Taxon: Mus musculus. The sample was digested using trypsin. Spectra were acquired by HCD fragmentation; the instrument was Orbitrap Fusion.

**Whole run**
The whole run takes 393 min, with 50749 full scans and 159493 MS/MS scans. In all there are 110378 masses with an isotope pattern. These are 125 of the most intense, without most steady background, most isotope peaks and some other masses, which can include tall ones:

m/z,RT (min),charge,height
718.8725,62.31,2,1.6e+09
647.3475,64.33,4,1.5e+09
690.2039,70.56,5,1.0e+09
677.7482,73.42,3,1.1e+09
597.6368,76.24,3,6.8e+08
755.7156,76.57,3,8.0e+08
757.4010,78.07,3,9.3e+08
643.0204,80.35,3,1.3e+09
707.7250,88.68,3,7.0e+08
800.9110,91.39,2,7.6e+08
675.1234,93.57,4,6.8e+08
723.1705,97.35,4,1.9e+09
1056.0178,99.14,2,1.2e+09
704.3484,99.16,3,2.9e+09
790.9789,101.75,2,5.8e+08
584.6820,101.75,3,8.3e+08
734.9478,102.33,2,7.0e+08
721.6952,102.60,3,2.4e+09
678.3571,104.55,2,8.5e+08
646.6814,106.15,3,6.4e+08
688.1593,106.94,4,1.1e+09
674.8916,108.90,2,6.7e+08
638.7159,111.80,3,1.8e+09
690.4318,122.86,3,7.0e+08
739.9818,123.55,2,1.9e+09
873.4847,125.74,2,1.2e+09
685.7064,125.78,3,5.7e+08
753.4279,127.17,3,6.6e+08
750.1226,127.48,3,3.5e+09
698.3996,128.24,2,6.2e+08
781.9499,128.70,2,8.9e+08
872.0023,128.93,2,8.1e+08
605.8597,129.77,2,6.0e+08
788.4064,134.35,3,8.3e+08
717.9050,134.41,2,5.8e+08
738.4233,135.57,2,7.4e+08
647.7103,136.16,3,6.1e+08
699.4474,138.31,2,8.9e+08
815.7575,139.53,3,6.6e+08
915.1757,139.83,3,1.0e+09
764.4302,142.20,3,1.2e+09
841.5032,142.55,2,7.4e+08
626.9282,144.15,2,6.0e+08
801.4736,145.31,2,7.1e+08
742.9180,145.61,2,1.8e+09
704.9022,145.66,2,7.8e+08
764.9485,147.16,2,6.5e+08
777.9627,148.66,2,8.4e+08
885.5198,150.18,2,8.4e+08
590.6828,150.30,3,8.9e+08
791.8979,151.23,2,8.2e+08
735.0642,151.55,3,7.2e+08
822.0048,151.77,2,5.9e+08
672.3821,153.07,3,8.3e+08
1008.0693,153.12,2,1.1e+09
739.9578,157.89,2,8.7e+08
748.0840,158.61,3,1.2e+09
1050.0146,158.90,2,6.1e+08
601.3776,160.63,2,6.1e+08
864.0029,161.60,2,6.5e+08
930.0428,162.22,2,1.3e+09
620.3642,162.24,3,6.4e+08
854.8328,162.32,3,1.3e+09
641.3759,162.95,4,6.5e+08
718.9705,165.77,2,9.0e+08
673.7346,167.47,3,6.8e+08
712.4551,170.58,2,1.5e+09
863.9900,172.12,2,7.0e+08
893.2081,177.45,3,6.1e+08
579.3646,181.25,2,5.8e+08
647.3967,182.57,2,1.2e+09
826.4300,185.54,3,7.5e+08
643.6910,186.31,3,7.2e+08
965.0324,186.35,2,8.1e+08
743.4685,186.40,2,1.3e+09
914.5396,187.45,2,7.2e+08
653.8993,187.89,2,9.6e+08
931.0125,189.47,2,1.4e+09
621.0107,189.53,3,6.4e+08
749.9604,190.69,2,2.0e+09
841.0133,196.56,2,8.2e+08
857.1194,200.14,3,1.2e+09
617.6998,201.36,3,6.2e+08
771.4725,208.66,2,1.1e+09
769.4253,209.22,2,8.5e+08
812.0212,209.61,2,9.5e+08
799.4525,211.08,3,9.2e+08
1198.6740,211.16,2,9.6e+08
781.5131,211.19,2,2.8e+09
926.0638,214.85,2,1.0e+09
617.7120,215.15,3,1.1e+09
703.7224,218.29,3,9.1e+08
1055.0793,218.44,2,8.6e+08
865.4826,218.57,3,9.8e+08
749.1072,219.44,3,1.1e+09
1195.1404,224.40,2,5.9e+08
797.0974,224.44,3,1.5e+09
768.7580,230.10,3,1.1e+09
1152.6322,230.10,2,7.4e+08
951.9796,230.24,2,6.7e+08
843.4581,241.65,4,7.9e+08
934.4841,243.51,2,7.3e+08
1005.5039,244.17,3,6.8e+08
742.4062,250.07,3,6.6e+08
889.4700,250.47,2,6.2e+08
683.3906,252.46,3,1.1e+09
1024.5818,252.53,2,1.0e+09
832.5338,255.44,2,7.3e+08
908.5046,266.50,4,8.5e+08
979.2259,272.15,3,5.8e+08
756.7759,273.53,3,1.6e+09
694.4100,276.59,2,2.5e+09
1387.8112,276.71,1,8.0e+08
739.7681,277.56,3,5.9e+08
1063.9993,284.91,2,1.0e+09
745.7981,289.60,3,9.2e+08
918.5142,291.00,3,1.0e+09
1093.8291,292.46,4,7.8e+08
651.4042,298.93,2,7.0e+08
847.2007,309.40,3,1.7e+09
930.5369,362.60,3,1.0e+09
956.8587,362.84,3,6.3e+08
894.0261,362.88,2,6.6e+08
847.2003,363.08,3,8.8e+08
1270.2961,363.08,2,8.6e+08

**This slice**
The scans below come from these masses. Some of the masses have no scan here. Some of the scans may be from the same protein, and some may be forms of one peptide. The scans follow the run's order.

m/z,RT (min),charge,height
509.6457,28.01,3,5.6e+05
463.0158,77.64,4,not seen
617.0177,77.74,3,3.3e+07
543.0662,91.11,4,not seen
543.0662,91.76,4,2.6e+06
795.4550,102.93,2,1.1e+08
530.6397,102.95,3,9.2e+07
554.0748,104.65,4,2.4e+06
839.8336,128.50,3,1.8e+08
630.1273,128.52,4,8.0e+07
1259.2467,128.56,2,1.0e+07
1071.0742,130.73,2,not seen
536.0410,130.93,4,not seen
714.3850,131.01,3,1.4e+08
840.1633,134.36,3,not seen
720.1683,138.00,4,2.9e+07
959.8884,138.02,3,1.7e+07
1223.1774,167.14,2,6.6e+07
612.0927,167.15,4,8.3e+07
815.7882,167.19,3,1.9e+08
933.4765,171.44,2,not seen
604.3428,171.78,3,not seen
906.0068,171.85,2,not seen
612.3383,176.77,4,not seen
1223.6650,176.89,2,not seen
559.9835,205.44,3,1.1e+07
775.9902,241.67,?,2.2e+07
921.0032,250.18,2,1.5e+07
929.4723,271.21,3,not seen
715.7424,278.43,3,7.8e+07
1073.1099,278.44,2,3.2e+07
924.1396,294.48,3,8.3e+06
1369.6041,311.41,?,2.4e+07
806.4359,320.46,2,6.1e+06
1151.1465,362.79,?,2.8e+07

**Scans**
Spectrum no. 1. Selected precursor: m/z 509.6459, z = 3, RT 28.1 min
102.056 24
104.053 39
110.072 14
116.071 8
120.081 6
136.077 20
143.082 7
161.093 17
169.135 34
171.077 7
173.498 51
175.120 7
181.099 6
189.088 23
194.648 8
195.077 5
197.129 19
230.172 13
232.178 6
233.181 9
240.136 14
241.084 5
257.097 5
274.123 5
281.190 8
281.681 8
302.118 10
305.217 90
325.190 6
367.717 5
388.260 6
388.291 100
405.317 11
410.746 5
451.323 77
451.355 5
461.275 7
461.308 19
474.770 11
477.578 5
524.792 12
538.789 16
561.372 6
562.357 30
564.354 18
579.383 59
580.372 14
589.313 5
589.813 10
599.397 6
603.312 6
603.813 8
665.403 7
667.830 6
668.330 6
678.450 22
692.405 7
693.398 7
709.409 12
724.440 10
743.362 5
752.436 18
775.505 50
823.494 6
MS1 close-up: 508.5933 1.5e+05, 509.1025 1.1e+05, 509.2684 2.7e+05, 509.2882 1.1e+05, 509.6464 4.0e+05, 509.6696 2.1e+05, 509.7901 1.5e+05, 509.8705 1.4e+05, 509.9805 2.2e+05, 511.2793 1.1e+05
Annotated peaks: y_1 = 451.32; y_2 = 579.38; y_3 = 678.45; y_4 = 775.51; y_4++ = 388.26; b_2 = 189.09; b_4 = 752.44; y_2-H2O = 561.37; y_2-NH3 = 562.36; y_2-NH3++ = 281.68; b_2-H2O = 171.08; b_3-H2O = 302.12; b_4-H2O++ = 367.72; a_2 = 161.09; a_4 = 724.44; int PVQ = 325.19; int TMK(tmtpro) = 665.40; imm M = 104.05; whole tag = 305.22
Best match: STMK(tmtpro)PVQK(tmtpro)
Estimated confidence: 99%
Source protein: Endoplasmic reticulum chaperone BiP (Hspa5, P20029)

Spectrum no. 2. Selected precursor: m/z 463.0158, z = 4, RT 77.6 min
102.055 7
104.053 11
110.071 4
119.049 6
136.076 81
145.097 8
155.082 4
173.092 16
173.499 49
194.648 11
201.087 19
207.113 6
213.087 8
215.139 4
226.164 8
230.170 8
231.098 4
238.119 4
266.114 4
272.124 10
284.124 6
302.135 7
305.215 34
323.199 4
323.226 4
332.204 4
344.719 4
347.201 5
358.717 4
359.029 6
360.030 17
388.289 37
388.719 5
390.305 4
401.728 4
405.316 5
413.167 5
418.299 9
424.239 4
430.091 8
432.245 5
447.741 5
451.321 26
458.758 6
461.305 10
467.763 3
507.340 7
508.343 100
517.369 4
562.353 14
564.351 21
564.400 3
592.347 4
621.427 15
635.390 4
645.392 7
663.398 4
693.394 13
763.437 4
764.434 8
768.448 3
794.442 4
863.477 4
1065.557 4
Annotated peaks: y_1 = 451.32; y_1++ = 226.16; y_2 = 508.34; y_3 = 621.43; b_2 = 564.35; b_3 = 693.39; b_3++ = 347.20; b_4 = 794.44; b_7 = 1065.56; b_4-H2O++ = 388.72; b_5-H2O++ = 424.24; precursor-NH3++++ = 458.76; int TA-CO = 145.10; int TA-H2O = 155.08; int TA = 173.09; int AE = 201.09; int ET-H2O = 213.09; int ET = 231.10; int AEA = 272.12; int ETA-H2O = 284.12; int ETA = 302.14; int K(tmtpro)E = 562.35; int K(tmtpro)ET-H2O = 645.39; int K(tmtpro)ET = 663.40; imm E = 102.06; imm M = 104.05; imm Y = 136.08; whole tag = 305.22
Best match: MK(tmtpro)ETAEAYLGK(tmtpro)
Estimated confidence: 99%
Source protein: Endoplasmic reticulum chaperone BiP (Hspa5, P20029)

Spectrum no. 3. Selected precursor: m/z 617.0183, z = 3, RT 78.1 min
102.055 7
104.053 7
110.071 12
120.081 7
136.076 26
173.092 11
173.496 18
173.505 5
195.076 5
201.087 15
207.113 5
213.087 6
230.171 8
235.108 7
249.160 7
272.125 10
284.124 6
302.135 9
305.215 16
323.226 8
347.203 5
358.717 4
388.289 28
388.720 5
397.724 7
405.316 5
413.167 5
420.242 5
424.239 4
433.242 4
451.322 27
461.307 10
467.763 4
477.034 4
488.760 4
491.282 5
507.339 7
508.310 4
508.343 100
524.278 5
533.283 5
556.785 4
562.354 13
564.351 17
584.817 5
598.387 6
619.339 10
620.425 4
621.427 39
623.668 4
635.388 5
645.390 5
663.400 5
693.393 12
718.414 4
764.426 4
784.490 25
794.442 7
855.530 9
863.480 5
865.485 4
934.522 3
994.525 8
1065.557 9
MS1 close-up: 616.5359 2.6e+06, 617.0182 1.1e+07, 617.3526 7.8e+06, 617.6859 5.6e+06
Same neutral mass as scan 2, in a different charge state and at about the same time. Recurring here: that scan's b_2, b_3, b_3++, b_4, b_7, y_1, y_2 and y_3.
Annotated peaks: y_1 = 451.32; y_2 = 508.34; y_3 = 621.43; y_4 = 784.49; y_5 = 855.53; b_2 = 564.35; b_3 = 693.39; b_3++ = 347.20; b_4 = 794.44; b_4++ = 397.72; b_5 = 865.49; b_5++ = 433.24; b_6 = 994.53; b_7 = 1065.56; b_7++ = 533.28; b_4-H2O++ = 388.72; b_5-H2O++ = 424.24; b_6-H2O++ = 488.76; b_7-H2O++ = 524.28; int TA = 173.09; int AE = 201.09; int AY-CO = 207.11; int AY = 235.11; int AEA = 272.13; int ETA-H2O = 284.12; int ETA = 302.14; int K(tmtpro)E = 562.35; int K(tmtpro)ET-H2O = 645.39; int K(tmtpro)ET = 663.40; imm E = 102.06; imm M = 104.05; imm Y = 136.08; whole tag = 305.22
Best match: MK(tmtpro)ETAEAYLGK(tmtpro)
Estimated confidence: 99%
Source protein: Endoplasmic reticulum chaperone BiP (Hspa5, P20029)

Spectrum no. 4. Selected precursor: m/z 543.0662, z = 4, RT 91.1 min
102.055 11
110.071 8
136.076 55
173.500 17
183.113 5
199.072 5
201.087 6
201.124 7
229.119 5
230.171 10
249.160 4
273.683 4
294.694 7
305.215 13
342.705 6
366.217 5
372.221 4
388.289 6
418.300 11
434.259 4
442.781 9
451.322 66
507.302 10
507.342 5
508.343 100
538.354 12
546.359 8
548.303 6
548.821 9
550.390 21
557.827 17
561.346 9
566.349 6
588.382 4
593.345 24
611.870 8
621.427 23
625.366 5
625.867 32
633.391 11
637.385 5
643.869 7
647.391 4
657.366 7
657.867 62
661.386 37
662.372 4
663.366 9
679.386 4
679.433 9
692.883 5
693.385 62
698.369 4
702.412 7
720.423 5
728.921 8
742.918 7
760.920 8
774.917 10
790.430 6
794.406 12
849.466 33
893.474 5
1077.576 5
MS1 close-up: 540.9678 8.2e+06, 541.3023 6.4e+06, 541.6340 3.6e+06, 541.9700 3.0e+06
Relative to scan 2, this peptide measures about 320.20 Da heavier. Recurring here: that scan's y_1, y_2 and y_3. Moved by the same mass, divided by the ion's charge: that scan's b_3++ to 507.30.
Annotated peaks: y_1 = 451.32; y_2 = 508.34; y_3 = 621.43; b_2++ = 442.78; b_3++ = 507.30; b_4++ = 557.83; b_5++ = 593.35; b_6++ = 657.87; b_7++ = 693.39; b_8++ = 774.92; b_4-H2O++ = 548.82; int AE = 201.09; imm E = 102.06; imm Y = 136.08; whole tag = 305.22
Best match: (tmtpro)-M(ox)K(tmtpro)ETAEAYLGK(tmtpro)
Estimated confidence: 99%
Source protein: Endoplasmic reticulum chaperone BiP (Hspa5, P20029)
Probable co-eluting peptide: (tmtpro)-ATEGMVVADK(tmtpro) (3+), giving y_2 = 566.35; y_3 = 637.39; b_4 = 663.37; b_5 = 794.41; b_6 = 893.47

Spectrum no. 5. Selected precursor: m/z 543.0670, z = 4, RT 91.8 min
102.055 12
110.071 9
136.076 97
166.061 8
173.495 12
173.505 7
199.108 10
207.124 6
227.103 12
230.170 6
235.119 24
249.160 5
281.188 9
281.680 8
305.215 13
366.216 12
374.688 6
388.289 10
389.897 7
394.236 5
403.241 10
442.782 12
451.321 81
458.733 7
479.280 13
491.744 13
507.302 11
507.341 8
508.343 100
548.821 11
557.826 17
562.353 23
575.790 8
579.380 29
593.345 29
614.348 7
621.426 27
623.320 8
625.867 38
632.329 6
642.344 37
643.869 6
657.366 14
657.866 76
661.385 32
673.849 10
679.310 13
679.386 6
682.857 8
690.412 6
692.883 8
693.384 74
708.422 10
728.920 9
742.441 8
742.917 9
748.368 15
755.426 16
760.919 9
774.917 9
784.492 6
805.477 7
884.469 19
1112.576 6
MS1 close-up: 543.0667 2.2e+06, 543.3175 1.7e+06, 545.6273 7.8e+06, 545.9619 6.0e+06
Same precursor as scan 4. Shared peaks include that scan's b_4++, b_5++, b_6++, b_7++, b_8++, y_1, y_2 and y_3.
Annotated peaks: y_1 = 451.32; y_2 = 508.34; y_3 = 621.43; y_4 = 784.49; b_2++ = 442.78; b_3++ = 507.30; b_4++ = 557.83; b_5++ = 593.35; b_6++ = 657.87; b_7++ = 693.38; b_8++ = 774.92; b_4-H2O++ = 548.82; int K(tmtpro)E = 562.35; imm E = 102.06; imm Y = 136.08; whole tag = 305.22
Best match: (tmtpro)-M(ox)K(tmtpro)ETAEAYLGK(tmtpro)
Estimated confidence: 99%
Source protein: Endoplasmic reticulum chaperone BiP (Hspa5, P20029)

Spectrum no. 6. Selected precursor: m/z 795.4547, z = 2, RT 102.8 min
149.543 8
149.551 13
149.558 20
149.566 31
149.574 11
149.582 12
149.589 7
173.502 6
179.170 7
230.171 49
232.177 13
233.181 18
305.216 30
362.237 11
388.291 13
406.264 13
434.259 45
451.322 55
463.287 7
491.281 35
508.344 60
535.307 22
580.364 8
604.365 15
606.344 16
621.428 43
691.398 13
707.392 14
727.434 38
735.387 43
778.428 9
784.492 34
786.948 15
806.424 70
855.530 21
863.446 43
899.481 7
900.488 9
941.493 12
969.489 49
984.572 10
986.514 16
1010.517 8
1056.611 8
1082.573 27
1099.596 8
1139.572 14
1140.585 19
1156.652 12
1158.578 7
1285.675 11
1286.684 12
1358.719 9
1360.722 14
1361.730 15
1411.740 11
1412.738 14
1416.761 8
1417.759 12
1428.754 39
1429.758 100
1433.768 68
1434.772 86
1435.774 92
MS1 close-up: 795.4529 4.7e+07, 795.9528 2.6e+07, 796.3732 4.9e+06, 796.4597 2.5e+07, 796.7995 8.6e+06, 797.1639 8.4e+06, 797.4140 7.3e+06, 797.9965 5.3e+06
Relative to scan 3, this peptide measures about 259.14 Da lighter. Shared peaks include that scan's y_1, y_2, y_3, y_4 and y_5. Moved by the same mass: that scan's b_3 to 434.26 (b_1 here), b_4 to 535.31 (b_2 here), b_5 to 606.34 (b_3 here), b_6 to 735.39 (b_4 here), b_7 to 806.42 (b_5 here).
Annotated peaks: y_1 = 451.32; y_2 = 508.34; y_3 = 621.43; y_4 = 784.49; y_5 = 855.53; y_6 = 984.57; y_8 = 1156.65; b_1 = 434.26; b_2 = 535.31; b_3 = 606.34; b_4 = 735.39; b_5 = 806.42; b_6 = 969.49; b_7 = 1082.57; a_1 = 406.26; a_4 = 707.39; a_5 = 778.43; a_6 = 941.49; precursor-NH3++ = 786.95; whole tag = 305.22
Best match: (tmtpro)-ETAEAYLGK(tmtpro)
Estimated confidence: 99%
Source protein: Endoplasmic reticulum chaperone BiP (Hspa5, P20029)
Probable co-eluting peptide: (tmtpro)-GELSGDFEK(tmtpro) (2+), giving b_2 = 491.28; y_2 = 580.36; b_3 = 604.37; b_4 = 691.40; y_3 = 727.43; b_6 = 863.45; y_5 = 899.48; y_6 = 986.51; b_7 = 1010.52; y_7 = 1099.60

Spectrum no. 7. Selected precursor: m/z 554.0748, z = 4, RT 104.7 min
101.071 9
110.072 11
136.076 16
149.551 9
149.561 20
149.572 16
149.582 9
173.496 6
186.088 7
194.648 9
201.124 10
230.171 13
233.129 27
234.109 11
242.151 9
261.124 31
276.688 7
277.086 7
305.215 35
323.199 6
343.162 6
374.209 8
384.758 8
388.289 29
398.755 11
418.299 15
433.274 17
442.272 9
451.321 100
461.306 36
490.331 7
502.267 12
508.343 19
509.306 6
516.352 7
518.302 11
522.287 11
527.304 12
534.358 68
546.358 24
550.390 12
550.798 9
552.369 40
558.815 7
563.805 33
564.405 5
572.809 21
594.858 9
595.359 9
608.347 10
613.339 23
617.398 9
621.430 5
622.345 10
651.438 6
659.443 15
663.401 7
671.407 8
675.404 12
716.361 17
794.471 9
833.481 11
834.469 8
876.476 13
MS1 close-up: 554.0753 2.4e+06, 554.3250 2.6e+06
Annotated peaks: y_1 = 451.32; y_2 = 552.37; y_2++ = 276.69; b_2 = 534.36; b_4 = 794.47; y_3-NH3 = 663.40; y_6-H2O = 833.48; y_6-NH3 = 834.47; b_2-H2O = 516.35; b_6-H2O++ = 509.31; int QVD = 343.16; int PYI = 374.21; int PYIQ = 502.27; int PYIQVD = 716.36; imm Q = 101.07; imm Y = 136.08; whole tag = 305.22
Best match: TK(tmtpro)PYIQVDIGGGQTK(tmtpro)
Estimated confidence: 85%
Source protein: Endoplasmic reticulum chaperone BiP (Hspa5, P20029)

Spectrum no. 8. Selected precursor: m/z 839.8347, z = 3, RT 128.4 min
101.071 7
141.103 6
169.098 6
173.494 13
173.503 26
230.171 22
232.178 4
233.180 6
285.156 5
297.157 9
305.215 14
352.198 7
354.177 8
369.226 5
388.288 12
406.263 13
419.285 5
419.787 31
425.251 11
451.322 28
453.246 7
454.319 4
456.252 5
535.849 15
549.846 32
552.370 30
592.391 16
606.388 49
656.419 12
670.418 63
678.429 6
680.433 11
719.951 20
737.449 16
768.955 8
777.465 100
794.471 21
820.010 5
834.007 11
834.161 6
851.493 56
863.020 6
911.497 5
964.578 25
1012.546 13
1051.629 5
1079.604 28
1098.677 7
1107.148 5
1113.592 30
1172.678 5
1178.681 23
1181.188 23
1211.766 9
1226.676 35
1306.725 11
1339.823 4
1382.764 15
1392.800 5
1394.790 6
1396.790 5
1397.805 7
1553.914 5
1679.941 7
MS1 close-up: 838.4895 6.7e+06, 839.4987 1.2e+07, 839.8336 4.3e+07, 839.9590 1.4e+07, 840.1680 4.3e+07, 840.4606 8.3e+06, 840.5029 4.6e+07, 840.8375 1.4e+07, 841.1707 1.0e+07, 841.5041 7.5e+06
Relative to scan 7, the neutral mass is about 304.21 Da heavier. Shared peaks include that scan's y_1 and y_2. Shifted by that mass: that scan's b_4 to 1098.68.
Annotated peaks: y_1 = 451.32; y_2 = 552.37; y_3 = 680.43; y_4 = 737.45; y_4++ = 369.23; y_5 = 794.47; y_6 = 851.49; y_7 = 964.58; y_8 = 1079.60; y_9 = 1178.68; y_10 = 1306.73; y_13 = 1679.94; b_1 = 406.26; b_2++ = 419.79; b_4 = 1098.68; b_4++ = 549.85; b_5 = 1211.77; b_5++ = 606.39; b_6 = 1339.82; b_6++ = 670.42; b_7++ = 719.95; b_8 = 1553.91; b_8++ = 777.47; b_9++ = 834.01; b_8-NH3++ = 768.96; precursor-NH3+++ = 834.16; int IGGG = 285.16; imm Q = 101.07; whole tag = 305.22
Best match: (tmtpro)-TK(tmtpro)PYIQVDIGGGQTK(tmtpro)
Estimated confidence: 99%
Source protein: Endoplasmic reticulum chaperone BiP (Hspa5, P20029)

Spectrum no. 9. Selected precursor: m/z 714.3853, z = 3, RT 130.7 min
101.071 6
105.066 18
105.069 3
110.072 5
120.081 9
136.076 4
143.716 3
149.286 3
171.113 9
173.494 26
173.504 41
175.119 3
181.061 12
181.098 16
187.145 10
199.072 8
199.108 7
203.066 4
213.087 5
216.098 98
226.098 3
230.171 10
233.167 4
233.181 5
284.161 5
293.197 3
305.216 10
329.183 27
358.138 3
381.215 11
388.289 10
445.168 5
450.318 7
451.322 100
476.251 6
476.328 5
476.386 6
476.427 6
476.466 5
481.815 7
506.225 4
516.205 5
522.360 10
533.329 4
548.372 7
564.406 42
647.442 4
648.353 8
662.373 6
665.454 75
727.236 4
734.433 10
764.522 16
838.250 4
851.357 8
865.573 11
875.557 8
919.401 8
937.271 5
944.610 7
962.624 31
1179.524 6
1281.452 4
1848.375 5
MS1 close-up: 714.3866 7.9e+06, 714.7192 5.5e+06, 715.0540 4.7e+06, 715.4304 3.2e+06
Annotated peaks: y_1 = 451.32; y_2 = 564.41; y_3 = 665.45; y_4 = 764.52; y_5 = 865.57; y_6 = 962.62; y_6++ = 481.82; b_2 = 216.10; b_3 = 329.18; b_4 = 476.25; b_11 = 1179.52; y_3-H2O = 647.44; y_6-H2O = 944.61; b_2-NH3 = 199.07; int PT-CO = 171.11; int PT-H2O = 181.10; int PT = 199.11; int SD = 203.07; int DNQ = 358.14; int SDNQ = 445.17; imm Q = 101.07; imm F = 120.08; whole tag = 305.22
Best match: SQIFSTASDNQPTVTIK(tmtpro)
Estimated confidence: 99%
Source protein: Endoplasmic reticulum chaperone BiP (Hspa5, P20029)

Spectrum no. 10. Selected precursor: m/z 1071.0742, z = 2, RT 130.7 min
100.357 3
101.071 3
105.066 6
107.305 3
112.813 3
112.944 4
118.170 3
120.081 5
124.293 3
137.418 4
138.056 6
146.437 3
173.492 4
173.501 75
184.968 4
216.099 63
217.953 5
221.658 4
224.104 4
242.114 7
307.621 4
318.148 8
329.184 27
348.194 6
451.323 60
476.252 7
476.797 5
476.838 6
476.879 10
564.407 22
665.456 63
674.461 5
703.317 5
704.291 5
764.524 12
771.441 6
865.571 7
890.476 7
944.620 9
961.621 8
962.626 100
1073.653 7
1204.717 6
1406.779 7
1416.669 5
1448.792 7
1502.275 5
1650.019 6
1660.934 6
The same neutral mass as scan 9, in a different charge state and at about the same time. Recurring here: that scan's b_3, b_4, y_1, y_2, y_3, y_4, y_5 and y_6.
Annotated peaks: y_1 = 451.32; y_2 = 564.41; y_3 = 665.46; y_4 = 764.52; y_5 = 865.57; y_6 = 962.63; y_8 = 1204.72; y_10 = 1406.78; b_2 = 216.10; b_3 = 329.18; b_4 = 476.25; y_6-H2O = 944.62; y_7-NH3 = 1073.65; int IFS = 348.19; imm Q = 101.07; imm F = 120.08
Best match: SQIFSTASDNQPTVTIK(tmtpro)
Estimated confidence: 99%
Source protein: Endoplasmic reticulum chaperone BiP (Hspa5, P20029)

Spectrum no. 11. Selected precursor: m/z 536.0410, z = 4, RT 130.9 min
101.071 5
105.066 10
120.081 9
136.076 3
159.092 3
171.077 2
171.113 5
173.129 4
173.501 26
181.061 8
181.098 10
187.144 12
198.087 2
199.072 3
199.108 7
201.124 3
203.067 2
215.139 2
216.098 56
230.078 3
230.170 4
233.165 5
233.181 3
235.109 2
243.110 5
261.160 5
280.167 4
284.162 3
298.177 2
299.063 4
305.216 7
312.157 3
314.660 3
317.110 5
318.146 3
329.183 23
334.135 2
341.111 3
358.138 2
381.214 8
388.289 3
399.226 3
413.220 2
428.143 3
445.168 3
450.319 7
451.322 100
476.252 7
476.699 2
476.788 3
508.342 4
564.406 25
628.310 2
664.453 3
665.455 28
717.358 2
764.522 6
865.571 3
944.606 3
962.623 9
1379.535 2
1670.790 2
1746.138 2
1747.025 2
The same neutral mass as scan 9, in a different charge state and at about the same time. The peaks in common include scan 9's b_3, b_4, y_1, y_2, y_3, y_4, y_5 and y_6.
Annotated peaks: y_1 = 451.32; y_2 = 564.41; y_3 = 665.46; y_4 = 764.52; y_5 = 865.57; y_6 = 962.62; b_2 = 216.10; b_3 = 329.18; b_4 = 476.25; y_6-H2O = 944.61; b_2-H2O = 198.09; b_2-NH3 = 199.07; b_3-NH3 = 312.16; b_7-H2O = 717.36; int PT-CO = 171.11; int TV-CO = 173.13; int PT-H2O = 181.10; int TI-CO = 187.14; int PT = 199.11; int TV = 201.12; int SD = 203.07; int TI = 215.14; int DN = 230.08; int IF-CO = 233.17; int FS = 235.11; int NQ = 243.11; int IF = 261.16; int PTV-H2O = 280.17; int PTV = 298.18; int SDN = 317.11; int DNQ = 358.14; int PTVT = 399.23; int SDNQ = 445.17; imm Q = 101.07; imm F = 120.08; whole tag = 305.22
Best match: SQIFSTASDNQPTVTIK(tmtpro)
Estimated confidence: 99%
Source protein: Endoplasmic reticulum chaperone BiP (Hspa5, P20029)

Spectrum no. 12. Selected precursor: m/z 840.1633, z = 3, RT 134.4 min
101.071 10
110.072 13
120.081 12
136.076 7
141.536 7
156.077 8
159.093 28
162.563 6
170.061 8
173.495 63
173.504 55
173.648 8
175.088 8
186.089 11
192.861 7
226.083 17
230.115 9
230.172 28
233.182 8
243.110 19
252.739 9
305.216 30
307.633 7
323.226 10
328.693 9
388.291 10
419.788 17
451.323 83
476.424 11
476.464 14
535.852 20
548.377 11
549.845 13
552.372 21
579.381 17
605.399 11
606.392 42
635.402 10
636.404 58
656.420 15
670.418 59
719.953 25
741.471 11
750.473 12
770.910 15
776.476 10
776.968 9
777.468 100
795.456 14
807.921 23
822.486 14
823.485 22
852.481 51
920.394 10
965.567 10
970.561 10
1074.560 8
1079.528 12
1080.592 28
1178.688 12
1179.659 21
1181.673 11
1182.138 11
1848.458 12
Relative to scan 8, this peptide measures about 0.99 Da heavier. Recurring here: scan 8's b_2++, b_4++, b_5++, b_6++, b_7++, b_8++, y_1 and y_2. Shifted by that mass: scan 8's y_5 to 795.46, y_6 to 852.48, y_7 to 965.57, y_8 to 1080.59, y_9 to 1179.66.
Annotated peaks: y_1 = 451.32; y_2 = 552.37; y_5 = 795.46; y_6 = 852.48; y_7 = 965.57; y_8 = 1080.59; y_9 = 1179.66; b_2++ = 419.79; b_4++ = 549.85; b_5++ = 606.39; b_6++ = 670.42; b_7++ = 719.95; b_8++ = 777.47; imm Q = 101.07; imm Y = 136.08; whole tag = 305.22
Best match: (tmtpro)-TK(tmtpro)PYIQVDIGGGQ(deam)TK(tmtpro)
Estimated confidence: 95%
Source protein: Endoplasmic reticulum chaperone BiP (Hspa5, P20029)

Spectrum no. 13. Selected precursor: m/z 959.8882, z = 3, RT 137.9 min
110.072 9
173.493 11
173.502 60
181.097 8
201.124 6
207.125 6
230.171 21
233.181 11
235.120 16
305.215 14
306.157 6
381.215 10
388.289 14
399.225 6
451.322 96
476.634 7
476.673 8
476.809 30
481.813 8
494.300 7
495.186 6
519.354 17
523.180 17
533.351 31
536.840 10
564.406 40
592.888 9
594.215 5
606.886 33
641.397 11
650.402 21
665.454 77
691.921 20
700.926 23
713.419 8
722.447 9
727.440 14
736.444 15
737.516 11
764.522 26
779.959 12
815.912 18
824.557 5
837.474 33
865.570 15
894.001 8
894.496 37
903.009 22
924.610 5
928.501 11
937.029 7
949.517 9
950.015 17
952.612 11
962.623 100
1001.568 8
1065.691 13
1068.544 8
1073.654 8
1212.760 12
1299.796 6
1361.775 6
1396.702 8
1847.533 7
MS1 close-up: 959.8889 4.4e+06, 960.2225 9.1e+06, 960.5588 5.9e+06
Compared with scan 11, this peptide measures about 736.51 Da heavier. The peaks in common include that scan's y_1, y_2, y_3, y_4, y_5 and y_6. Shifted by that mass: scan 11's b_2 to 952.61 (b_3 here), b_3 to 1065.69 (b_4 here), b_4 to 1212.76 (b_5 here).
Annotated peaks: y_1 = 451.32; y_2 = 564.41; y_3 = 665.45; y_4 = 764.52; y_5 = 865.57; y_6 = 962.62; y_6++ = 481.81; b_1 = 737.52; b_2 = 824.56; b_3 = 952.61; b_3++ = 476.81; b_4 = 1065.69; b_4++ = 533.35; b_5 = 1212.76; b_5++ = 606.89; b_6 = 1299.80; b_6++ = 650.40; b_7++ = 700.93; b_8++ = 736.44; b_9++ = 779.96; b_10++ = 837.47; b_11++ = 894.50; y_7-NH3 = 1073.65; y_7-H2O++ = 536.84; b_6-H2O++ = 641.40; b_7-H2O++ = 691.92; b_8-H2O++ = 727.44; b_12-H2O++ = 949.52; b_12-NH3++ = 950.02; a_3 = 924.61; int TV = 201.12; int PTVT = 399.23; whole tag = 305.22
Best match: (tmtpro)-K(tmtpro)SQIFSTASDNQPTVTIK(tmtpro)
Estimated confidence: 99%
Source protein: Endoplasmic reticulum chaperone BiP (Hspa5, P20029)

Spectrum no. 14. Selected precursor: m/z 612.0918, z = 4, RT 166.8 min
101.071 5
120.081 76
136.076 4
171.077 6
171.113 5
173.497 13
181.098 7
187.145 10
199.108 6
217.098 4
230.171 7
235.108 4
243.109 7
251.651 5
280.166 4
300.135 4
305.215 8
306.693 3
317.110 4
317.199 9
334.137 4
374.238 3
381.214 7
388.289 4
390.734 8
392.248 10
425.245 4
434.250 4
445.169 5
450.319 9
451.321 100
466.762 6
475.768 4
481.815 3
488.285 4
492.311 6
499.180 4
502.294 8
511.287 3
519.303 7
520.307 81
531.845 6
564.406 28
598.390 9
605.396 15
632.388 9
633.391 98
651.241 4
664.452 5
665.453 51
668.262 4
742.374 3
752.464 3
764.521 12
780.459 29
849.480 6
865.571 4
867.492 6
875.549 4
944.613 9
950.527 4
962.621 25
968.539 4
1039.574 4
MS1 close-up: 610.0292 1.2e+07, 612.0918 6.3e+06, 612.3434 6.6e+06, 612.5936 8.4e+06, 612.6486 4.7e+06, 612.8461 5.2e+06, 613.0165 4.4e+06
Compared with scan 11, the neutral mass is about 304.20 Da heavier. The peaks in common include scan 11's y_1, y_2, y_3, y_4, y_5 and y_6. Moved by the same mass: scan 11's b_2 to 520.31, b_3 to 633.39, b_4 to 780.46.
Annotated peaks: y_1 = 451.32; y_2 = 564.41; y_3 = 665.45; y_4 = 764.52; y_5 = 865.57; y_6 = 962.62; y_6++ = 481.82; b_1 = 392.25; b_2 = 520.31; b_3 = 633.39; b_4 = 780.46; b_5 = 867.49; b_6 = 968.54; b_7 = 1039.57; y_6-H2O = 944.61; b_2-H2O = 502.29; b_5-H2O = 849.48; b_6-H2O = 950.53; a_2 = 492.31; a_3 = 605.40; a_4 = 752.46; int PT-CO = 171.11; int PT-H2O = 181.10; int PT = 199.11; int FS-H2O = 217.10; int FS = 235.11; int NQ = 243.11; int SDN = 317.11; int SDNQ = 445.17; imm Q = 101.07; imm F = 120.08; whole tag = 305.22
Best match: (tmtpro)-SQIFSTASDNQPTVTIK(tmtpro)
Estimated confidence: 99%
Source protein: Endoplasmic reticulum chaperone BiP (Hspa5, P20029)

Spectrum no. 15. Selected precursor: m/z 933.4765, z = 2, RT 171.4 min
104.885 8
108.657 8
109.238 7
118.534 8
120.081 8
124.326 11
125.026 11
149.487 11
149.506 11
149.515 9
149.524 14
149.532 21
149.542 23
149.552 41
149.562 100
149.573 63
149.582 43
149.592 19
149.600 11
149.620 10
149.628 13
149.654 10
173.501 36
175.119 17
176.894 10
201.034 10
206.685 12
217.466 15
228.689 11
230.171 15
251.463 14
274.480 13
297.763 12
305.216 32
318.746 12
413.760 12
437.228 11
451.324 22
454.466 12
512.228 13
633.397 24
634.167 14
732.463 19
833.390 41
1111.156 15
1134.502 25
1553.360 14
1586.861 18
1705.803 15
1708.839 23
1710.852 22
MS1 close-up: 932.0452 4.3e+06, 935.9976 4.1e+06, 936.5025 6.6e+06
Annotated peaks: y_1 = 175.12; y_7 = 833.39; y_9 = 1134.50; b_3 = 633.40; b_4 = 732.46; whole tag = 305.22
Best match: (tmtpro)-TNLVWDEASGQWR
Estimated confidence: 90%
Source protein: Ribosome biogenesis regulatory protein homolog (Rrs1, Q9CYH6)

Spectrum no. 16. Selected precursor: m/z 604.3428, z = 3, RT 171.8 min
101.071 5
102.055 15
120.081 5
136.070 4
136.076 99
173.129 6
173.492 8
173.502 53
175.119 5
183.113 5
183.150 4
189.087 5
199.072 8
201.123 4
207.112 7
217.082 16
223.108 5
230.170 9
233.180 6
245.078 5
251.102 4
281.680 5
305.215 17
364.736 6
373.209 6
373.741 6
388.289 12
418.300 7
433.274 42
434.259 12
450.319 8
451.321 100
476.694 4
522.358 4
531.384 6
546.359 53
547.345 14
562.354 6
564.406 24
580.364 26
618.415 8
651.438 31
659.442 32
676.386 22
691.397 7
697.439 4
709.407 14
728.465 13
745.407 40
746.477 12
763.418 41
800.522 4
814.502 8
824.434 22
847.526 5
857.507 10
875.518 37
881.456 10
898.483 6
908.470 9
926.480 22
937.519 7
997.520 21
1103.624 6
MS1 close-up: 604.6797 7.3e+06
Annotated peaks: y_1 = 451.32; y_2 = 564.41; y_3 = 651.44; y_4 = 814.50; b_1 = 434.26; b_2 = 547.35; b_3 = 676.39; b_4 = 763.42; b_5 = 926.48; b_6 = 997.52; b_4-H2O = 745.41; b_5-H2O = 908.47; a_5 = 898.48; int SL-CO = 173.13; int SL-H2O = 183.11; int ES-CO = 189.09; int ES-H2O = 199.07; int SL = 201.12; int ES = 217.08; int SY-CO = 223.11; int SY = 251.10; imm E = 102.06; imm Y = 136.08; whole tag = 305.22
Best match: (tmtpro)-ELESYAYSLK(tmtpro)
Estimated confidence: 99%
Source protein: Endoplasmic reticulum chaperone BiP (Hspa5, P20029)

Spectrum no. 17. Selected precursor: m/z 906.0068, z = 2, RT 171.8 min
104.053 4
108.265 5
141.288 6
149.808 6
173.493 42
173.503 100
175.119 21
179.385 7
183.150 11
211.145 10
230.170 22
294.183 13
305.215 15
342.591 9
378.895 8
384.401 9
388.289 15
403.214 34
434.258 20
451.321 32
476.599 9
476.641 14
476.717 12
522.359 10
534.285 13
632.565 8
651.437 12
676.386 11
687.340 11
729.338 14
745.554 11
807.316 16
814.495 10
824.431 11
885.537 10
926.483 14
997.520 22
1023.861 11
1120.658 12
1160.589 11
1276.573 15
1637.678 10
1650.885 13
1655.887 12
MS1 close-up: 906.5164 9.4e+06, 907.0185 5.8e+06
The same neutral mass as scan 16, in a different charge state and at about the same time. Shared peaks include scan 16's b_1, b_3, b_5, b_6, y_1, y_3 and y_4.
Annotated peaks: y_1 = 451.32; y_3 = 651.44; y_4 = 814.50; y_5 = 885.54; b_1 = 434.26; b_3 = 676.39; b_5 = 926.48; b_6 = 997.52; b_7 = 1160.59; whole tag = 305.22
Best match: (tmtpro)-ELESYAYSLK(tmtpro)
Estimated confidence: 99%
Source protein: Endoplasmic reticulum chaperone BiP (Hspa5, P20029)

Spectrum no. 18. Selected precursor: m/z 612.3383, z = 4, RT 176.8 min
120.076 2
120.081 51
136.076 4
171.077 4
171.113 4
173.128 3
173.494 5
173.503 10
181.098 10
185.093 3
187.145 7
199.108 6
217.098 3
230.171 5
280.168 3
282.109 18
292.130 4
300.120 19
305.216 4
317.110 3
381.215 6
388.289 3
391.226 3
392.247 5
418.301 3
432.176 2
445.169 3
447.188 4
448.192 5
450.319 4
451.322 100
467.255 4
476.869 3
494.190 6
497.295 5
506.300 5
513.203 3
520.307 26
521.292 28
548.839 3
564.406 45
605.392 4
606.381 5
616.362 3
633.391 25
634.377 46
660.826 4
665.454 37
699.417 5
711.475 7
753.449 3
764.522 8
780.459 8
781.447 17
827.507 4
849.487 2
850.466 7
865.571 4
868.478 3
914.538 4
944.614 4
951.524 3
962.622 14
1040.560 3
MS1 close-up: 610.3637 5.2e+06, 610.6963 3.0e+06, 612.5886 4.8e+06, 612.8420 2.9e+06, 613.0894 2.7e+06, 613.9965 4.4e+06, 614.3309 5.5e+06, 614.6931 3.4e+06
Against scan 14, the neutral mass is about 0.99 Da heavier. Shared peaks include that scan's b_1, y_1, y_2, y_3, y_4, y_5 and y_6. Moved by the same mass: scan 14's b_2 to 521.29, b_3 to 634.38, b_4 to 781.45, b_5 to 868.48, b_7 to 1040.56.
Annotated peaks: y_1 = 451.32; y_2 = 564.41; y_3 = 665.45; y_4 = 764.52; y_5 = 865.57; y_6 = 962.62; b_1 = 392.25; b_2 = 521.29; b_3 = 634.38; b_4 = 781.45; b_5 = 868.48; b_7 = 1040.56; y_6-H2O = 944.61; b_3-H2O = 616.36; b_5-H2O = 850.47; a_3 = 606.38; a_4 = 753.45; int PT-CO = 171.11; int PT-H2O = 181.10; int PT = 199.11; int SDN = 317.11; int SDNQ = 445.17; imm F = 120.08; whole tag = 305.22
Best match: (tmtpro)-SQ(deam)IFSTASDNQPTVTIK(tmtpro)
Estimated confidence: 95%
Source protein: Endoplasmic reticulum chaperone BiP (Hspa5, P20029)

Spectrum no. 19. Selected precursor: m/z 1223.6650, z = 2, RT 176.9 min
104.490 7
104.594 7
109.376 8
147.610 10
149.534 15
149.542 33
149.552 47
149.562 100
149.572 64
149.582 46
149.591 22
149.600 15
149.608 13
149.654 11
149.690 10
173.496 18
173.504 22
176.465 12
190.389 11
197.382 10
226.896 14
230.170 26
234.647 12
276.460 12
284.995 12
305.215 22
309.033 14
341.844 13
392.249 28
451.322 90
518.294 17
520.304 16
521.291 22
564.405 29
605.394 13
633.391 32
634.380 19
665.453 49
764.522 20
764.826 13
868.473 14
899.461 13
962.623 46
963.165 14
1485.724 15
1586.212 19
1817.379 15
The same neutral mass as scan 18, at another charge and at about the same time. Recurring here: that scan's b_2, b_3, b_5, y_1, y_2, y_3, y_4 and y_6.
Annotated peaks: y_1 = 451.32; y_2 = 564.41; y_3 = 665.45; y_4 = 764.52; y_6 = 962.62; b_1 = 392.25; b_2 = 521.29; b_3 = 634.38; b_5 = 868.47; whole tag = 305.22
Best match: (tmtpro)-SQ(deam)IFSTASDNQPTVTIK(tmtpro)
Estimated confidence: 80%
Other possibilities: (tmtpro)-SQIFSTASDN(deam)QPTVTIK(tmtpro) (5%); (tmtpro)-SQIFSTASDNQ(deam)PTVTIK(tmtpro) (5%)
The peaks do not settle the modification site.
Source protein: Endoplasmic reticulum chaperone BiP (Hspa5, P20029)

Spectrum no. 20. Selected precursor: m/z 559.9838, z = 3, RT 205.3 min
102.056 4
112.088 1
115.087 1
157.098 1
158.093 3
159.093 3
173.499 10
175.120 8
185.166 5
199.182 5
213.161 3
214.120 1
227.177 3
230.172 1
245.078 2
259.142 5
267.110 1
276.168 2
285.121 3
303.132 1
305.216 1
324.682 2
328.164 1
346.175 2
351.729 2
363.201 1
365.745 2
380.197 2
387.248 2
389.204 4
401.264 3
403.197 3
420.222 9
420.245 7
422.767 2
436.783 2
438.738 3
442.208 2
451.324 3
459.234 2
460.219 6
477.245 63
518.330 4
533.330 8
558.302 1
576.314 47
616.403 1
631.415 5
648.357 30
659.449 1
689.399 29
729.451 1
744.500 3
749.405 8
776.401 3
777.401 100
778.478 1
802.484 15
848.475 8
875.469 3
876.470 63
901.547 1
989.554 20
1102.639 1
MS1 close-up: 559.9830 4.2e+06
Annotated peaks: y_1 = 175.12; y_2 = 276.17; y_3 = 363.20; y_4 = 420.22; y_5 = 477.25; y_6 = 576.31; y_7 = 689.40; y_8 = 802.48; y_9 = 901.55; b_1 = 420.25; b_2 = 533.33; b_3 = 648.36; b_4 = 777.40; b_5 = 876.47; b_6 = 989.55; b_7 = 1102.64; y_1-NH3 = 158.09; y_2-NH3 = 259.14; y_3-NH3 = 346.18; y_4-NH3 = 403.20; y_5-H2O = 459.23; y_5-NH3 = 460.22; y_6-H2O = 558.30; a_4 = 749.41; a_5 = 848.48; int VG = 157.10; int VI-CO = 185.17; int IL-CO = 199.18; int VI = 213.16; int VGG = 214.12; int IL = 227.18; int DE = 245.08; int GGST = 303.13; imm E = 102.06; imm R-NH3 = 112.09; whole tag = 305.22
Best match: (tmtpro)-DIDEVILVGGSTR
Estimated confidence: 75%

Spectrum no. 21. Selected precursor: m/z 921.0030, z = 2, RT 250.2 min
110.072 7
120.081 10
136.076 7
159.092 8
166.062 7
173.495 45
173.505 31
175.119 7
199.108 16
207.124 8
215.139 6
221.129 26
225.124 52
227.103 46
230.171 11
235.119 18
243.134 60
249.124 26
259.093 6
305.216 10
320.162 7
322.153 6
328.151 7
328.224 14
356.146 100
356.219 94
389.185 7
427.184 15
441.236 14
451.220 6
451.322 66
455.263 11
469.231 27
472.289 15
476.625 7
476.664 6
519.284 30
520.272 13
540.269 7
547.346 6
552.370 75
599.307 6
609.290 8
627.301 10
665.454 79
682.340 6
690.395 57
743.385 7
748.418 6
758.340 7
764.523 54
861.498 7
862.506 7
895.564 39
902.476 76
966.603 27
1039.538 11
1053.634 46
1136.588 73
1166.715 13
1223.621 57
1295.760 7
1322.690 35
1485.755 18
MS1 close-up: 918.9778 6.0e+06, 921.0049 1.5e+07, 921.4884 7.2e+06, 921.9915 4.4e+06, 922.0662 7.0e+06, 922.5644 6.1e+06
Annotated peaks: y_1 = 451.32; y_2 = 552.37; y_3 = 665.45; y_4 = 764.52; y_5 = 895.56; y_6 = 966.60; y_7 = 1053.63; y_8 = 1166.72; y_9 = 1295.76; b_2 = 249.12; b_3 = 320.16; a_2 = 221.13; int PEE = 356.15; int SAMV = 389.19; int APEE = 427.18; int PEEI = 469.23; int PEEISA = 627.30; imm F = 120.08; whole tag = 305.22
Best match: TFAPEEISAMVLTK(tmtpro)
Estimated confidence: 99%
Source protein: Endoplasmic reticulum chaperone BiP (Hspa5, P20029)

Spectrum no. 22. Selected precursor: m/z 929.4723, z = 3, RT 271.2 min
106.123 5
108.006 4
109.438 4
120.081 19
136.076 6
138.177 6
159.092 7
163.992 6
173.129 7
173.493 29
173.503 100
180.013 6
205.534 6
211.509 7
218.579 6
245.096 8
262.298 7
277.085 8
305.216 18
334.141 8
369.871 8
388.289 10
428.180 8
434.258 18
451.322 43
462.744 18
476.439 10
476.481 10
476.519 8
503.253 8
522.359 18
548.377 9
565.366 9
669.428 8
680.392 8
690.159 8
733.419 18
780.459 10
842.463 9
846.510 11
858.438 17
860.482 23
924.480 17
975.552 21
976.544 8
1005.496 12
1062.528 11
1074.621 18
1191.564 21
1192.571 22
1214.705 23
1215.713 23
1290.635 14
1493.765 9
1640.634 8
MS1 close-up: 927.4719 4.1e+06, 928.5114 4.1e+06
Annotated peaks: y_1 = 451.32; y_2 = 522.36; y_3 = 669.43; b_1 = 434.26; b_3 = 733.42; b_4 = 846.51; b_5 = 975.55; b_6 = 1074.62; y_4-NH3 = 780.46; int PGSAD = 428.18; imm F = 120.08; imm W = 159.09; whole tag = 305.22
Best match: (tmtpro)-EWLIEVPGSADPM(ox)EDQFAK(tmtpro)
Estimated confidence: 90%
Source protein: Ribosome biogenesis regulatory protein homolog (Rrs1, Q9CYH6)
Probable co-eluting peptide: (tmtpro)-EYFGGFGEVESIELPM(ox)DNK(tmtpro) (3+), giving y_2 = 565.37; y_3 = 680.39; b_5 = 858.44; y_5 = 924.48; b_7 = 1062.53; b_8 = 1191.56; b_9 = 1290.64

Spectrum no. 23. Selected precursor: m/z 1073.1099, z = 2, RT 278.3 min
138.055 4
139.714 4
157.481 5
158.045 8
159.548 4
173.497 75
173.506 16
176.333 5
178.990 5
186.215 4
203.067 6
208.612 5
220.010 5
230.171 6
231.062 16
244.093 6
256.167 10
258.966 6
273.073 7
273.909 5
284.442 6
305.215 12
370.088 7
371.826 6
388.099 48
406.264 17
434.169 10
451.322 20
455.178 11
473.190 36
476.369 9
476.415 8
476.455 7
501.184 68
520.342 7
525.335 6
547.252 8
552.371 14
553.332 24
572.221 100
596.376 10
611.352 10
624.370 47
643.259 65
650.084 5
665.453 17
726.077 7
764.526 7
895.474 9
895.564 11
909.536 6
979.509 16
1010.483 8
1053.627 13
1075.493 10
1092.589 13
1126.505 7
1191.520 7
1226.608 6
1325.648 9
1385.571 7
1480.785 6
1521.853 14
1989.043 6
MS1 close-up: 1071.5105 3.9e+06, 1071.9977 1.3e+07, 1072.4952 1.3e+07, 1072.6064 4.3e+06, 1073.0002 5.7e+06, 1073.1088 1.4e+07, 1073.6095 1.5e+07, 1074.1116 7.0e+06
Compared with scan 21, this peptide measures about 304.21 Da heavier. Recurring here: that scan's y_1, y_2, y_3, y_4, y_5 and y_7. Moved by the same mass: that scan's b_2 to 553.33, b_3 to 624.37.
Annotated peaks: y_1 = 451.32; y_2 = 552.37; y_3 = 665.45; y_4 = 764.53; y_5 = 895.56; y_7 = 1053.63; y_11 = 1521.85; b_1 = 406.26; b_2 = 553.33; b_3 = 624.37; b_6 = 979.51; b_7 = 1092.59; b_11 = 1480.79; a_2 = 525.34; a_3 = 596.38; whole tag = 305.22
Best match: (tmtpro)-TFAPEEISAMVLTK(tmtpro)
Estimated confidence: 99%
Source protein: Endoplasmic reticulum chaperone BiP (Hspa5, P20029)

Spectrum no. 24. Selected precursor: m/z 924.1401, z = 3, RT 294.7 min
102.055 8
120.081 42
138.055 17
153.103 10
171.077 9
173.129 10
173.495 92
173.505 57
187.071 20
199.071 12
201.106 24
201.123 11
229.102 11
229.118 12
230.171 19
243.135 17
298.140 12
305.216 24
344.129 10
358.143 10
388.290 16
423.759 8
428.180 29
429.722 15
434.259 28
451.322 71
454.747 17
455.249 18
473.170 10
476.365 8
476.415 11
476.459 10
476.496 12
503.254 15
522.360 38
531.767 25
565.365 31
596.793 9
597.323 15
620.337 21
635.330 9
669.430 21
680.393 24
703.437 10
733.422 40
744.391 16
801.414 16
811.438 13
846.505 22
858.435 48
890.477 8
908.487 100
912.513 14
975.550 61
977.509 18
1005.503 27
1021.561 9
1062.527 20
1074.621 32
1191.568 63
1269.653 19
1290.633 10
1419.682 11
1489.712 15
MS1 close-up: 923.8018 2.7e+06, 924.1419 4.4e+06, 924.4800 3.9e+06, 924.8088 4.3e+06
Compared with scan 22, this peptide measures about 16.00 Da lighter. Shared peaks include scan 22's b_1, b_3, b_4, b_5, b_6, y_1, y_2 and y_3.
Annotated peaks: y_1 = 451.32; y_2 = 522.36; y_3 = 669.43; y_5 = 912.51; y_8 = 1269.65; y_8++ = 635.33; b_1 = 434.26; b_2 = 620.34; b_3 = 733.42; b_4 = 846.51; b_5 = 975.55; b_6 = 1074.62; int DPM = 344.13; int PME = 358.14; int PGSAD = 428.18; int DPME = 473.17; imm E = 102.06; imm F = 120.08; whole tag = 305.22
Best match: (tmtpro)-EWLIEVPGSADPMEDQFAK(tmtpro)
Estimated confidence: 90%
Source protein: Ribosome biogenesis regulatory protein homolog (Rrs1, Q9CYH6)
Probable co-eluting peptide: (tmtpro)-EYFGGFGEVESIELPMDNK(tmtpro) (3+), giving y_2 = 565.37; b_2 = 597.32; y_3 = 680.39; b_3 = 744.39; b_4 = 801.41; y_4 = 811.44; b_5 = 858.44; y_5 = 908.49; b_6 = 1005.50; b_7 = 1062.53; b_8 = 1191.57; b_9 = 1290.63; b_10 = 1419.68

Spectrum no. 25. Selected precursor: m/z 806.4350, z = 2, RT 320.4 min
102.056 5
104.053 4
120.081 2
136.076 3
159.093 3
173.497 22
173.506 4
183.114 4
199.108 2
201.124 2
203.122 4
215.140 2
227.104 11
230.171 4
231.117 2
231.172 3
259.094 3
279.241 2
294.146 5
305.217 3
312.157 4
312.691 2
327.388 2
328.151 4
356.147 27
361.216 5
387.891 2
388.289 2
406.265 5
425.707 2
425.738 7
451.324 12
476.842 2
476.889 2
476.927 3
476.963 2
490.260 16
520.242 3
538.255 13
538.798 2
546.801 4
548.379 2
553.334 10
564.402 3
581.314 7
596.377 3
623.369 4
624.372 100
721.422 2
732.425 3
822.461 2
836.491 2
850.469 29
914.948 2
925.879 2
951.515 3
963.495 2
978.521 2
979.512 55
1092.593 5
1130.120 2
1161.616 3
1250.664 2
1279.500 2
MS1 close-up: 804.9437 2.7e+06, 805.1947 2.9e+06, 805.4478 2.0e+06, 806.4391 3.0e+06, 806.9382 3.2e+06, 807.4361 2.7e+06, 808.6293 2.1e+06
Against scan 23, this peptide measures about 533.35 Da lighter. The peaks in common include that scan's b_1, b_2, b_3, b_6 and b_7. Shifted by that mass: that scan's y_4 to 231.17 (y_2 here).
Annotated peaks: y_2 = 231.17; b_1 = 406.27; b_2 = 553.33; b_3 = 624.37; b_4 = 721.42; b_5 = 850.47; b_6 = 979.51; b_7 = 1092.59; b_9 = 1250.66; b_8-H2O = 1161.62; a_3 = 596.38; a_6 = 951.52; int IS-H2O = 183.11; int PE-CO = 199.11; int IS = 201.12; int MV-CO = 203.12; int PE = 227.10; int MV = 231.12; int EE = 259.09; int PEE = 356.15; imm E = 102.06; imm M = 104.05; imm F = 120.08; whole tag = 305.22
Best match: (tmtpro)-TFAPEEISAMVL
Estimated confidence: 99%
Source protein: Endoplasmic reticulum chaperone BiP (Hspa5, P20029)

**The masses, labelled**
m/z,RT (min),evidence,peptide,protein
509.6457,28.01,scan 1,STMK(tmtpro)PVQK(tmtpro),Hspa5
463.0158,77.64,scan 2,MK(tmtpro)ETAEAYLGK(tmtpro),Hspa5
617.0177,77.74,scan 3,MK(tmtpro)ETAEAYLGK(tmtpro),Hspa5
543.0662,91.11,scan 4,(tmtpro)-M(ox)K(tmtpro)ETAEAYLGK(tmtpro),Hspa5
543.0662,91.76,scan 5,(tmtpro)-M(ox)K(tmtpro)ETAEAYLGK(tmtpro),Hspa5
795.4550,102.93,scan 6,(tmtpro)-ETAEAYLGK(tmtpro),Hspa5
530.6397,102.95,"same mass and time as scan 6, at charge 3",(tmtpro)-ETAEAYLGK(tmtpro),Hspa5
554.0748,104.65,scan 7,TK(tmtpro)PYIQVDIGGGQTK(tmtpro),Hspa5
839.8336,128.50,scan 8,(tmtpro)-TK(tmtpro)PYIQVDIGGGQTK(tmtpro),Hspa5
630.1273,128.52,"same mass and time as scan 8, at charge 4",(tmtpro)-TK(tmtpro)PYIQVDIGGGQTK(tmtpro),Hspa5
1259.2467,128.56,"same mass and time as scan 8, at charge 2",(tmtpro)-TK(tmtpro)PYIQVDIGGGQTK(tmtpro),Hspa5
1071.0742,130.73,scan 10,SQIFSTASDNQPTVTIK(tmtpro),Hspa5
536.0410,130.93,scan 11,SQIFSTASDNQPTVTIK(tmtpro),Hspa5
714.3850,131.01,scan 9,SQIFSTASDNQPTVTIK(tmtpro),Hspa5
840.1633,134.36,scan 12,(tmtpro)-TK(tmtpro)PYIQVDIGGGQ(deam)TK(tmtpro),Hspa5
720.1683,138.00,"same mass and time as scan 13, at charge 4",(tmtpro)-K(tmtpro)SQIFSTASDNQPTVTIK(tmtpro),Hspa5
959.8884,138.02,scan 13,(tmtpro)-K(tmtpro)SQIFSTASDNQPTVTIK(tmtpro),Hspa5
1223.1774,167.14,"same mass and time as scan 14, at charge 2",(tmtpro)-SQIFSTASDNQPTVTIK(tmtpro),Hspa5
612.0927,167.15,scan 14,(tmtpro)-SQIFSTASDNQPTVTIK(tmtpro),Hspa5
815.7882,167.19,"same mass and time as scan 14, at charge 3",(tmtpro)-SQIFSTASDNQPTVTIK(tmtpro),Hspa5
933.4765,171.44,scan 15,(tmtpro)-TNLVWDEASGQWR,Rrs1
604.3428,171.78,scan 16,(tmtpro)-ELESYAYSLK(tmtpro),Hspa5
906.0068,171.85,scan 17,(tmtpro)-ELESYAYSLK(tmtpro),Hspa5
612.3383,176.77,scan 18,(tmtpro)-SQ(deam)IFSTASDNQPTVTIK(tmtpro),Hspa5
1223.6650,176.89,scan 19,(tmtpro)-SQ(deam)IFSTASDNQPTVTIK(tmtpro) (site uncertain),Hspa5
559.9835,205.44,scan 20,(tmtpro)-DIDEVILVGGSTR (uncertain),-
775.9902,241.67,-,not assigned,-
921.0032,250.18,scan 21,TFAPEEISAMVLTK(tmtpro),Hspa5
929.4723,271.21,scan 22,(tmtpro)-EWLIEVPGSADPM(ox)EDQFAK(tmtpro),Rrs1
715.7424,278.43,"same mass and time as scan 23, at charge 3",(tmtpro)-TFAPEEISAMVLTK(tmtpro),Hspa5
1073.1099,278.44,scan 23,(tmtpro)-TFAPEEISAMVLTK(tmtpro),Hspa5
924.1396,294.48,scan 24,(tmtpro)-EWLIEVPGSADPMEDQFAK(tmtpro),Rrs1
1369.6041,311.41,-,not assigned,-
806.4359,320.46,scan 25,(tmtpro)-TFAPEEISAMVL,Hspa5
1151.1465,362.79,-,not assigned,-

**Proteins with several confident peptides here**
- Scans 1, 2, 3, 4, 5, 6, 7, 8, 9, 10, 11, 12, 13, 14, 16, 17, 18, 19, 21, 23 and 25: 9 peptides of Endoplasmic reticulum chaperone BiP (Hspa5, P20029). These scans cover residues 125-164, 338-345, 448-465 and 565-574 of its 655 residues.
- Scans 15, 22 and 24: 2 peptides of Ribosome biogenesis regulatory protein homolog (Rrs1, Q9CYH6). These scans cover residues 129-141 and 155-173 of its 365 residues.